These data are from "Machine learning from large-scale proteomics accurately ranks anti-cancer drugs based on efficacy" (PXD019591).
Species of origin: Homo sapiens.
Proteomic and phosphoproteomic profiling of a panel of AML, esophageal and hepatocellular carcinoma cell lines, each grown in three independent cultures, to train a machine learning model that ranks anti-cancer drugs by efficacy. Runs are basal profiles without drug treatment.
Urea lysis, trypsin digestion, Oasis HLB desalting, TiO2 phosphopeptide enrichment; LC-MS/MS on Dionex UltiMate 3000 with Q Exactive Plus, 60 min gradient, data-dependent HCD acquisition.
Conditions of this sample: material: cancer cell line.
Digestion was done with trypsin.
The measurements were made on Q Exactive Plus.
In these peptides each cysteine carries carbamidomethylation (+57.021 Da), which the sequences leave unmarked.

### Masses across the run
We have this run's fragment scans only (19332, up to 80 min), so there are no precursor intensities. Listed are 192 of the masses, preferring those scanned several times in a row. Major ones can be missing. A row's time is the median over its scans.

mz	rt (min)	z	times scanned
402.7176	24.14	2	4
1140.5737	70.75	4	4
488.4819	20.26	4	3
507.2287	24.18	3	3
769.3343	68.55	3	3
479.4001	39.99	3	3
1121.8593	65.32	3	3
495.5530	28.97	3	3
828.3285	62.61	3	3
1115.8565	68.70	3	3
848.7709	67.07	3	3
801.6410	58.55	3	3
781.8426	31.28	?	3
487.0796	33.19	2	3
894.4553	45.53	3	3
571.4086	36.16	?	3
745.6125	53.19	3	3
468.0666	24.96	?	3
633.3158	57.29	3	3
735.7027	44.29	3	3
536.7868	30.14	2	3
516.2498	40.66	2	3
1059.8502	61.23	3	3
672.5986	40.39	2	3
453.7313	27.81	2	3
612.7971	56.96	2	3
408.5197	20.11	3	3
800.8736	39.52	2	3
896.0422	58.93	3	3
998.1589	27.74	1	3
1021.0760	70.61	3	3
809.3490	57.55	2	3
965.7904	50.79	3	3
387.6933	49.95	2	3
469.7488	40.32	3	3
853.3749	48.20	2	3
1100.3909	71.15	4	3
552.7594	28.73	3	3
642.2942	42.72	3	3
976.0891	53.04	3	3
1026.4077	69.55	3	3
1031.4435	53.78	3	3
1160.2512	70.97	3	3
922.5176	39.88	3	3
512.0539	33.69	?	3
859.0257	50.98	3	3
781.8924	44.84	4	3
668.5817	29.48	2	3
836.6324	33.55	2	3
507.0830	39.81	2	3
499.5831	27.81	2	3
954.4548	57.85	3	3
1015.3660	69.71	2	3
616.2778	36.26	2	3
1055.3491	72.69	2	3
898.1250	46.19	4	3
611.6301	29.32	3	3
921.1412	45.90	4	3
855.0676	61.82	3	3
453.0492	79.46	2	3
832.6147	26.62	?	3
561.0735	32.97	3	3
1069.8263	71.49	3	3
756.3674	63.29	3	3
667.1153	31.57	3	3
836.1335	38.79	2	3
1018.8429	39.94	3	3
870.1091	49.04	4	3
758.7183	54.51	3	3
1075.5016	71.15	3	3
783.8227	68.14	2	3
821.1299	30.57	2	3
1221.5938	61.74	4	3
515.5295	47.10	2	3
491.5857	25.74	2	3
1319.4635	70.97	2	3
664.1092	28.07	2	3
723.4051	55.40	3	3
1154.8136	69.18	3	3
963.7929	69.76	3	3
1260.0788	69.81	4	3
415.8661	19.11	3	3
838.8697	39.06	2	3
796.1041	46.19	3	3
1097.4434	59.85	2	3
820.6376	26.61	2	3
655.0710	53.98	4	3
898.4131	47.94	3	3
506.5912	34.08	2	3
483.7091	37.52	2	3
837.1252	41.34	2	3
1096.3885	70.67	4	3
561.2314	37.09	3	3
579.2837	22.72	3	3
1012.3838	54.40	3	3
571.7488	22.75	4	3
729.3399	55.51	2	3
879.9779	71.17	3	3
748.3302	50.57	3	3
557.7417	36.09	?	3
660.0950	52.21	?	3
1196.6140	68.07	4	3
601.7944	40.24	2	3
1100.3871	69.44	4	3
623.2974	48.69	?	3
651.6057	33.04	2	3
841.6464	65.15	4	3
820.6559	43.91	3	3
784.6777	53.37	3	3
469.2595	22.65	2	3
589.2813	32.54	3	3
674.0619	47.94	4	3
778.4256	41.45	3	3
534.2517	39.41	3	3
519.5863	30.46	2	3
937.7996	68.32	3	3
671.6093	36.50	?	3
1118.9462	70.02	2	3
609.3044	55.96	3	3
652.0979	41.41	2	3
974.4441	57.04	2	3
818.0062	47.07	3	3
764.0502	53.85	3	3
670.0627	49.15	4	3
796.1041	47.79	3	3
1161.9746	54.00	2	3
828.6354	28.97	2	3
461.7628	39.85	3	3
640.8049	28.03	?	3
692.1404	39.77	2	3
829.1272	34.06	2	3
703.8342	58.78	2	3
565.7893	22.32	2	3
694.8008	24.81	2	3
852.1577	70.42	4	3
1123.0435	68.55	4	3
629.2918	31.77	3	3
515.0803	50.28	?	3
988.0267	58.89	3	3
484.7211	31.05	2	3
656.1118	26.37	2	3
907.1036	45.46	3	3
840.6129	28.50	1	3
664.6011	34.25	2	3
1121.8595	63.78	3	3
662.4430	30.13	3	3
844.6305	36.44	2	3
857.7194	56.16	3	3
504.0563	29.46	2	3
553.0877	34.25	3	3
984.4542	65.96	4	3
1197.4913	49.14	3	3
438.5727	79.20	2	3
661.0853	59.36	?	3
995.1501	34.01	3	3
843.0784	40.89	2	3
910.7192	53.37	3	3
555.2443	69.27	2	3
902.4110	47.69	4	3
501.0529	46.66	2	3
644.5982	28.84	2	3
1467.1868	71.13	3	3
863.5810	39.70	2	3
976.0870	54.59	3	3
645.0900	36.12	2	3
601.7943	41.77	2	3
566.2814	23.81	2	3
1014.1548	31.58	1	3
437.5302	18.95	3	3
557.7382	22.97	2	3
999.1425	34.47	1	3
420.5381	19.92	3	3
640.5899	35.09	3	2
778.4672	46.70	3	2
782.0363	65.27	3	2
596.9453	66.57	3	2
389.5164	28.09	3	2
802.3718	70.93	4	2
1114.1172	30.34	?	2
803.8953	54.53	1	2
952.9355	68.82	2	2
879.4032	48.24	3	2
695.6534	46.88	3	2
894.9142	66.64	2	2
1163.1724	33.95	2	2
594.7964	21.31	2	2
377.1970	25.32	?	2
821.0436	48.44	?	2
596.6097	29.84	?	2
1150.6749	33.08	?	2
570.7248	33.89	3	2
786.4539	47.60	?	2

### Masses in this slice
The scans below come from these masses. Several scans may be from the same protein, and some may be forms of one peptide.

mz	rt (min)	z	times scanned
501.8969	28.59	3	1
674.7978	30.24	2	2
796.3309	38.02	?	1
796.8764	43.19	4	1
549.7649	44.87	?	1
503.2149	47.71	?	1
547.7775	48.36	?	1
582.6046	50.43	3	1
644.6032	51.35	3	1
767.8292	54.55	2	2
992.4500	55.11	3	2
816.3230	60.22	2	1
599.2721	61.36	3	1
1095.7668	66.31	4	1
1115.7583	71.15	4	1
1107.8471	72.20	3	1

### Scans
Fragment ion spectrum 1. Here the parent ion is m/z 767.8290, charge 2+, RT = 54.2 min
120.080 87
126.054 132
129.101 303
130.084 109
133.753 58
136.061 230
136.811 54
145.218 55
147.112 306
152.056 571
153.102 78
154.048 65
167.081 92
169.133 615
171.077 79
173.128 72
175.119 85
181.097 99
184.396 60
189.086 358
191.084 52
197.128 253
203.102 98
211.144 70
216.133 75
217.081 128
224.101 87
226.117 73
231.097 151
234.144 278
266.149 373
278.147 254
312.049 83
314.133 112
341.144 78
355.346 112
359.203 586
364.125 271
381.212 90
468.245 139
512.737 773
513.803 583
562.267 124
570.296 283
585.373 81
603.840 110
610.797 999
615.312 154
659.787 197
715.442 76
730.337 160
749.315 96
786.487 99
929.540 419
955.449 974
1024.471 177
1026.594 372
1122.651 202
Marked peaks: y1 (147.112) | y2 (234.144) | y3 (381.212) | y4 (468.245) | y5 (615.312) | y6 (730.337) | y8 (955.449) | y11²⁺ (659.787) | b2 (217.081) | b3 (314.133) | y1-H2O (129.101) | y1-NH3 (130.084) | y2-H2O (216.133) | y9-H3PO4 (1024.471) | y9-H3PO4²⁺ (512.737) | y10-H3PO4²⁺ (562.267) | y11-H3PO4²⁺ (610.797) | a2 (189.086) | int PV-CO (169.133) | int PV (197.128) | int PQ (226.117) | int PQD (341.144) | int PVS(ph) (364.125) | immonium F (120.080)
Top hit: SEPVS(ph)PQDFSFSK
How sure: 0.99
Source protein: Nuclear receptor-interacting protein 1 (NRIP1, P48552)

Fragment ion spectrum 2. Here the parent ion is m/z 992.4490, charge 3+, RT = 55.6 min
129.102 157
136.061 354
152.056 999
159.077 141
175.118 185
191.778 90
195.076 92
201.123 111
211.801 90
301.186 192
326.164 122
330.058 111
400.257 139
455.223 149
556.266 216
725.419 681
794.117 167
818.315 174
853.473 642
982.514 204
Marked peaks: y3 (301.186) | y4 (400.257) | y7 (725.419) | y9 (853.473) | y10 (982.514) | b2 (159.077) | y1-H2O (129.102) | b5-H3PO4 (455.223) | b6-H3PO4 (556.266)
Top hit: TGS(ph)VQTPPDLESSEEVDAAEGAPEVVGPK
How sure: 0.40
Also possible: TGSVQT(ph)PPDLESSEEVDAAEGAPEVVGPK [0.25]; T(ph)GSVQTPPDLESSEEVDAAEGAPEVVGPK [0.10]; TGSVQTPPDLES(ph)SEEVDAAEGAPEVVGPK [0.05]
Same sequence; the site is what is uncertain.
Source protein: Protein ITPRID2 (ITPRID2, P28290), if the peptide is right

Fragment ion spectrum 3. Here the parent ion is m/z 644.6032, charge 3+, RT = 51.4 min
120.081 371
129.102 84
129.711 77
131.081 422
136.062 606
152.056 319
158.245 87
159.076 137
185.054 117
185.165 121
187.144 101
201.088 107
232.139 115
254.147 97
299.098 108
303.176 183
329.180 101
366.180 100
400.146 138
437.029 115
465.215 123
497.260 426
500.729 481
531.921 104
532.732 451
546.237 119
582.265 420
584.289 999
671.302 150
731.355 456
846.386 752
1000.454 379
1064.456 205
Marked peaks: y2 (232.139) | y3 (303.176) | y5 (497.260) | y6 (584.289) | y7 (731.355) | y7²⁺ (366.180) | y8 (846.386) | y10 (1064.456) | y10²⁺ (532.732) | y11²⁺ (582.265) | b2 (159.076) | y10-CH4SO (1000.454) | y10-CH4SO²⁺ (500.729) | b7-H3PO4 (671.302) | a2 (131.081) | int NTL (329.180) | immonium F (120.081)
Top hit: SAS(ph)DNTLVAM(ox)DFSGHAGR
How sure: 0.60
Also possible: SASDNT(ph)LVAM(ox)DFSGHAGR [0.30]
Same sequence; the site is what is uncertain.
Source protein: Growth factor receptor-bound protein 7 (GRB7, Q14451)

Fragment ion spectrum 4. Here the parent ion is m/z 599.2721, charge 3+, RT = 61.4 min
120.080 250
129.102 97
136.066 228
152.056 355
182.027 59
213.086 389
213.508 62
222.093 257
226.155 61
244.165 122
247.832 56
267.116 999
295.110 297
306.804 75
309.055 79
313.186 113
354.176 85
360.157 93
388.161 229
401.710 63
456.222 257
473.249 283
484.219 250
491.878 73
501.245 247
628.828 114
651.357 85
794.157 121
Marked peaks: nothing assigned
Top hit: none found

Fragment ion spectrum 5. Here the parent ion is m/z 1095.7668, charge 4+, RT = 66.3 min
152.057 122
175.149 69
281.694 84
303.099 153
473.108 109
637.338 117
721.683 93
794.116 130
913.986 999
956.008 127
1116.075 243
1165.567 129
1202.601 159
Marked peaks: y17²⁺ (913.986) | y22²⁺ (1165.567) | b2 (303.099)
Top hit: (ac)-MELDLSPPHLSSSPEDLCPAPGT(ph)PPGTPRPPDTPLPEEVK
How sure: 0.20
Also possible: (ac)-MELDLS(ph)PPHLSSSPEDLCPAPGTPPGTPRPPDTPLPEEVK [0.15]; (ac)-MELDLSPPHLSSS(ph)PEDLCPAPGTPPGTPRPPDTPLPEEVK [0.15]
Same sequence; the site is what is uncertain.
Source protein: Growth factor receptor-bound protein 7 (GRB7, Q14451), if the peptide is right

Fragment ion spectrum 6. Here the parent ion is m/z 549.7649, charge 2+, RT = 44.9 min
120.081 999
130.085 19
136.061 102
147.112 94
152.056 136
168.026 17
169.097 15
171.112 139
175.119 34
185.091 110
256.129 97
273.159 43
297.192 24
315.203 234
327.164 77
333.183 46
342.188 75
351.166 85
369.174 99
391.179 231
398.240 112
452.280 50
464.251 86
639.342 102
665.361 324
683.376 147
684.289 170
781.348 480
Marked peaks: y1 (147.112) | y3 (315.203) | y6 (684.289) | y7 (781.348) | y7²⁺ (391.179) | b2 (171.112) | y1-NH3 (130.085) | y3-H2O (297.192) | y4-H3PO4 (398.240) | y7-H3PO4 (683.376) | y7-H3PO4²⁺ (342.188) | int PA (169.097) | int PS (185.091) | immonium F (120.081)
Top hit: IGFPSTT(ph)PAK
How sure: 0.90
Also possible: IGFPS(ph)TTPAK [0.05]
Same sequence; the site is what is uncertain.
Source protein: CAP-Gly domain-containing linker protein 1 (CLIP1, P30622)

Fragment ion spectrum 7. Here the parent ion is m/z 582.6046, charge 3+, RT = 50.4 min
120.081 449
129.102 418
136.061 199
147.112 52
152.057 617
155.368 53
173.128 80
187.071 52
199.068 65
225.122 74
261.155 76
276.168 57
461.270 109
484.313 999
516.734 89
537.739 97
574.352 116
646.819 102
Marked peaks: y1 (147.112) | y2 (261.155) | y4 (461.270) | y5 (574.352) | b2 (276.168) | y1-H2O (129.102) | b9-H3PO4²⁺ (537.739) | immonium F (120.081)
Top hit: FKNEDLT(ph)DELSLNK
How sure: 0.90
Source protein: Dual specificity protein kinase TTK (TTK, P33981)

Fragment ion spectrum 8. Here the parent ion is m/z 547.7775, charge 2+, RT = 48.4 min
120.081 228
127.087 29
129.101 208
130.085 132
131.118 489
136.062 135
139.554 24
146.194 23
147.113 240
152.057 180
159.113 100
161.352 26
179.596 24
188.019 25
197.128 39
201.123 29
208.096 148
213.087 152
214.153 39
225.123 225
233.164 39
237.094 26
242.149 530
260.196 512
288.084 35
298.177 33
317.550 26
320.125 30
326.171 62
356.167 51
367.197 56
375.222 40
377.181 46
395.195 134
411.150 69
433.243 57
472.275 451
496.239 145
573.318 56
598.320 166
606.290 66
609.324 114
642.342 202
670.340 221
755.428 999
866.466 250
Marked peaks: y1 (147.113) | y2 (260.196) | y3 (375.222) | y4 (472.275) | y5 (573.318) | b2 (242.149) | y1-H2O (129.101) | y1-NH3 (130.085) | y6-H3PO4 (642.342) | y7-H3PO4 (755.428) | b2-NH3 (225.123) | a2 (214.153) | int PD (213.087) | int PDI (326.171)
Top hit: LQIS(ph)TPDIK
How sure: 0.98
Source protein: Interferon regulatory factor 6 (IRF6, O14896)

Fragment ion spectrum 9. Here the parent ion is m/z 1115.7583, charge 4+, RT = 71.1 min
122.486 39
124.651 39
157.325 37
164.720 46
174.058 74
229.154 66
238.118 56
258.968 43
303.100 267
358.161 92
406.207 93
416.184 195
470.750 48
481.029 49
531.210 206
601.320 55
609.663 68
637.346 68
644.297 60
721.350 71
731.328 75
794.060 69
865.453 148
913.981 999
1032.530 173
Marked peaks: y5 (601.320) | y16²⁺ (865.453) | y17²⁺ (913.981) | y17³⁺ (609.663) | y20³⁺ (721.350) | b1 (174.058) | b2 (303.100) | b3 (416.184) | b4 (531.210) | b5 (644.297) | b6 (731.328) | y2-NH3 (229.154) | y20-H3PO4²⁺ (1032.530) | int ELD (358.161)
Top hit: (ac)-MELDLSPPHLSSS(ph)PEDLCPAPGT(ph)PPGTPRPPDTPLPEEVK
How sure: 0.45
Also possible: (ac)-MELDLSPPHLSS(ph)SPEDLCPAPGT(ph)PPGTPRPPDTPLPEEVK [0.10]; (ac)-MELDLSPPHLS(ph)SSPEDLCPAPGT(ph)PPGTPRPPDTPLPEEVK [0.10]; (ac)-MELDLSPPHLSS(ph)S(ph)PEDLCPAPGTPPGTPRPPDTPLPEEVK [0.05]
Same sequence; the site is what is uncertain.
Source protein: Growth factor receptor-bound protein 7 (GRB7, Q14451), if the peptide is right

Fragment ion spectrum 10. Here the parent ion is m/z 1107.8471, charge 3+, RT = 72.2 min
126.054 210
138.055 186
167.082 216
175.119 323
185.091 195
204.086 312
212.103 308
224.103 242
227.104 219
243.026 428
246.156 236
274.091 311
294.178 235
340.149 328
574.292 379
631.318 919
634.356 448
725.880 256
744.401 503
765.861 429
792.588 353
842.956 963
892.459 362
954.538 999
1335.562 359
Marked peaks: y1 (175.119) | y2 (246.156) | y6 (574.292) | y7 (631.318) | y8 (744.401) | y10 (954.538) | int GGP (212.103)
Top hit: ATSLPS(ph)IPNPFPELCSPPSQS(ph)PILGGPSSAR
How sure: 0.15
Also possible: ATSLPSIPNPFPELCS(ph)PPSQS(ph)PILGGPSSAR [0.10]; ATS(ph)LPSIPNPFPELCSPPSQS(ph)PILGGPSSAR [0.10]; ATSLPS(ph)IPNPFPELCS(ph)PPSQSPILGGPSSAR [0.05]
Same sequence; the site is what is uncertain.
Source protein: Growth factor receptor-bound protein 7 (GRB7, Q14451), if the peptide is right

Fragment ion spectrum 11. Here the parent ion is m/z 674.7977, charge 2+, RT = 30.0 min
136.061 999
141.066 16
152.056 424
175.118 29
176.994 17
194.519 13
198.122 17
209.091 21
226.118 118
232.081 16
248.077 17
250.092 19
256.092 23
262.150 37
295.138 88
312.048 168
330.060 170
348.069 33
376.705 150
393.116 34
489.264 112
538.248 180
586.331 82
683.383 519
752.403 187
Marked peaks: y1 (175.118) | y2 (262.150) | y5 (586.331) | y6 (683.383) | y9²⁺ (538.248) | y7-H3PO4 (752.403) | y7-H3PO4²⁺ (376.705) | y9-H3PO4²⁺ (489.264) | b2-H2O (141.066) | b3-H2O (256.092) | int PQS(ph) (393.116)
Top hit: ASDPQS(ph)PPQVSR
How sure: 0.99
Source protein: Serine/threonine-protein kinase TAO1 (TAOK1, Q7L7X3)

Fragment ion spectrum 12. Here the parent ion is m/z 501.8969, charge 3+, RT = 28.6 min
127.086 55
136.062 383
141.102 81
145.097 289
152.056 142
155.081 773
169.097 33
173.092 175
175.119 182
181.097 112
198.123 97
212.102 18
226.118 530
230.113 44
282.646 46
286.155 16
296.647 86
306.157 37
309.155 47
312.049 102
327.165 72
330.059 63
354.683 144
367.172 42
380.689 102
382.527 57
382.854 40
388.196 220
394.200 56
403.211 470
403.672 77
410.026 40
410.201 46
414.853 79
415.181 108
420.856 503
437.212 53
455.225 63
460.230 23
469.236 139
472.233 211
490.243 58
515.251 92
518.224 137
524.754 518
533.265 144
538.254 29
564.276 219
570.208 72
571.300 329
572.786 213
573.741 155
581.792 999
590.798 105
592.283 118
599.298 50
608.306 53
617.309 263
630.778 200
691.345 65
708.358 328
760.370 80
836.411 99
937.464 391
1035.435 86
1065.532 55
Marked peaks: y1 (175.119) | y2 (306.157) | y3 (403.211) | y4 (570.208) | y6²⁺ (403.672) | y8 (1035.435) | y8²⁺ (518.224) | y10²⁺ (630.778) | y10³⁺ (420.856) | b2 (173.092) | b5 (469.236) | y4-H3PO4 (472.233) | y5-H3PO4 (571.300) | y5-H3PO4²⁺ (286.155) | y6-H3PO4 (708.358) | y6-H3PO4²⁺ (354.683) | y7-H3PO4 (836.411) | y8-H3PO4 (937.464) | y9-H3PO4 (1065.532) | y9-H3PO4²⁺ (533.265) | y9-NH3²⁺ (573.741) | y10-H3PO4²⁺ (581.792) | y11-H3PO4²⁺ (617.309) | b2-H2O (155.081) | b3-H2O (226.118) | a2 (145.097) | int AP-CO (141.102) | int AP (169.097) | int QT-H2O (212.102) | int QT (230.113) | int PQT-H2O (309.155) | int PQT (327.165) | int TQH (367.172) | int PQTQ (455.225) | int PQTQH (592.283) | int PQTQHV (691.345)
Top hit: ATAPQTQHVS(ph)PMR
How sure: 0.99
Source protein: Elongation factor 1-delta (EEF1D, P29692)

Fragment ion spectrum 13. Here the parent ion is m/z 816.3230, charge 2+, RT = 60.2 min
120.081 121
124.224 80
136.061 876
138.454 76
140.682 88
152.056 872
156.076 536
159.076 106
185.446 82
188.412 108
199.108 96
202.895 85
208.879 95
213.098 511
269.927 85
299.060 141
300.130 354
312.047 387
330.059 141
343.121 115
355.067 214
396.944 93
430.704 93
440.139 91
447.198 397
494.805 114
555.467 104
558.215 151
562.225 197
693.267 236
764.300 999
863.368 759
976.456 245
Marked peaks: y1 (156.076) | y2 (213.098) | y3 (300.130) | y4 (447.198) | y5 (562.225) | y6 (693.267) | y7 (764.300) | y8 (863.368) | y9 (976.456) | b2 (159.076) | b4-H3PO4 (343.121) | b6-H3PO4 (558.215) | immonium F (120.081)
Top hit: SAS(ph)DNTLVAMDFSGH
How sure: 0.65
Also possible: SASDNT(ph)LVAMDFSGH [0.20]; S(ph)ASDNTLVAMDFSGH [0.10]
Same sequence; the site is what is uncertain.
Source protein: Growth factor receptor-bound protein 7 (GRB7, Q14451)

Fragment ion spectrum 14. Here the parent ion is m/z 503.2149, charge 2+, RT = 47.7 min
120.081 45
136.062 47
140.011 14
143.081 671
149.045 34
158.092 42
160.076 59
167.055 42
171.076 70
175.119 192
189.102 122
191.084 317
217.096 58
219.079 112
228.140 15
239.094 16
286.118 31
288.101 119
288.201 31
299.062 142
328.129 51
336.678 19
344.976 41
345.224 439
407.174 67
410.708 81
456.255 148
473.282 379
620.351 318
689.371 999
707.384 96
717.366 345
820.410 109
Marked peaks: y1 (175.119) | y2 (288.201) | y3 (345.224) | y4 (473.282) | y5 (620.351) | b2 (219.079) | y1-NH3 (158.092) | y4-NH3 (456.255) | y6-H3PO4 (689.371) | y7-H3PO4 (820.410) | y7-H3PO4²⁺ (410.708) | b3-H3PO4 (288.101) | a2 (191.084) | immonium F (120.081)
Top hit: SMS(ph)FQGIR
How sure: 0.99
Source protein: Desmoplakin (DSP, P15924)

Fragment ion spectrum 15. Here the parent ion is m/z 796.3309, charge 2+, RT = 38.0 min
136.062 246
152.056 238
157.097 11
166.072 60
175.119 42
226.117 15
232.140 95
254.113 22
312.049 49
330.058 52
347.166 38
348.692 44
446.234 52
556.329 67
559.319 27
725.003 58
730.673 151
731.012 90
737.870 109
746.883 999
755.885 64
Marked peaks: y1 (175.119) | y2 (232.140) | y3 (347.166) | y4 (446.234)
Top hit: KPWT(ph)AVDTS(ph)VDGR
How sure: 0.40
Also possible: KPWT(ph)AVDT(ph)SVDGR [0.25]; KPWTAVDT(ph)S(ph)VDGR [0.25]
Same sequence; the site is what is uncertain.
Source protein: Cation-independent mannose-6-phosphate receptor (IGF2R, P11717)

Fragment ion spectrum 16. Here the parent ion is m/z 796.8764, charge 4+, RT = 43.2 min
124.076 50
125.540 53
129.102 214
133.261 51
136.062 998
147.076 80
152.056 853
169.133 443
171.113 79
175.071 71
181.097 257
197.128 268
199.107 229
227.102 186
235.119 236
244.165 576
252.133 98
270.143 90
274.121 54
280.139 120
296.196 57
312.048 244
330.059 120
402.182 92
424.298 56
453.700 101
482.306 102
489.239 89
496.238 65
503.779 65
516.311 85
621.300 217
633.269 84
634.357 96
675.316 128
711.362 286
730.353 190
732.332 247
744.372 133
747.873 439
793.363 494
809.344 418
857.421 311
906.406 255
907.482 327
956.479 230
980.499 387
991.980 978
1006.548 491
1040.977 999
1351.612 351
Marked peaks: y2 (244.165) | y5 (621.300) | y12 (1351.612) | y14²⁺ (793.363) | y19²⁺ (1040.977) | b2 (175.071) | b7 (809.344) | b8²⁺ (453.700) | y1-H2O (129.102) | y6-NH3 (732.332) | y14-H3PO4²⁺ (744.372) | y16-H3PO4²⁺ (857.421) | b7-H3PO4 (711.362) | b9-H3PO4 (907.482) | b10-H3PO4 (1006.548) | b10-H3PO4²⁺ (503.779) | a2 (147.076) | int PV-CO (169.133) | int PT-CO (171.113) | int PT-H2O (181.097) | int PV (197.128) | int PT (199.107) | int PE (227.102) | int PH (235.119) | int PTA-H2O (252.133) | int PTA (270.143) | int PVV (296.196) | int PTAPE (496.238)
Top hit: SSVKT(ph)PEPVVPTAPEPHPTTSTDQPVT(ph)PK
How sure: 0.80
Also possible: S(ph)SVKTPEPVVPTAPEPHPTTSTDQPVT(ph)PK [0.05]; SS(ph)VKTPEPVVPTAPEPHPTTSTDQPVT(ph)PK [0.05]
Same sequence; the site is what is uncertain.
Source protein: Mediator of DNA damage checkpoint protein 1 (MDC1, Q14676)

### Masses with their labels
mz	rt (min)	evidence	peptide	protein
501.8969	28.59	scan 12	ATAPQTQHVS(ph)PMR	EEF1D
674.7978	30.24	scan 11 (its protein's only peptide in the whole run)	ASDPQS(ph)PPQVSR	TAOK1 (rests on one peptide)
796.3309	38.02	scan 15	KPWT(ph)AVDTS(ph)VDGR (site uncertain)	IGF2R
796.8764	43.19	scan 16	SSVKT(ph)PEPVVPTAPEPHPTTSTDQPVT(ph)PK (site uncertain)	MDC1
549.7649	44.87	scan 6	IGFPSTT(ph)PAK (site uncertain)	CLIP1
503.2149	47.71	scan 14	SMS(ph)FQGIR	DSP
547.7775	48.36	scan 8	LQIS(ph)TPDIK	IRF6
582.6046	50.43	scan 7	FKNEDLT(ph)DELSLNK	TTK
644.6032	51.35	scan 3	SAS(ph)DNTLVAM(ox)DFSGHAGR (site uncertain)	GRB7
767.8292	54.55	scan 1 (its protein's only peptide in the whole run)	SEPVS(ph)PQDFSFSK	NRIP1 (rests on one peptide)
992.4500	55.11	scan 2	TGS(ph)VQTPPDLESSEEVDAAEGAPEVVGPK (only a guess)	ITPRID2, if the peptide is right
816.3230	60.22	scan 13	SAS(ph)DNTLVAMDFSGH (site uncertain)	GRB7
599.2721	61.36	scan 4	not assigned	-
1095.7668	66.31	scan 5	(ac)-MELDLSPPHLSSSPEDLCPAPGT(ph)PPGTPRPPDTPLPEEVK (only a guess)	GRB7, if the peptide is right
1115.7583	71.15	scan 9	(ac)-MELDLSPPHLSSS(ph)PEDLCPAPGT(ph)PPGTPRPPDTPLPEEVK (only a guess)	GRB7, if the peptide is right
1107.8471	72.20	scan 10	ATSLPS(ph)IPNPFPELCSPPSQS(ph)PILGGPSSAR (only a guess)	GRB7, if the peptide is right

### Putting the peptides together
- Scans 3 and 13: 2 peptides of Growth factor receptor-bound protein 7 (GRB7, Q14451). These scans cover residues 366-383 of its 532 residues. Scans 5, 9 and 10 may belong here too.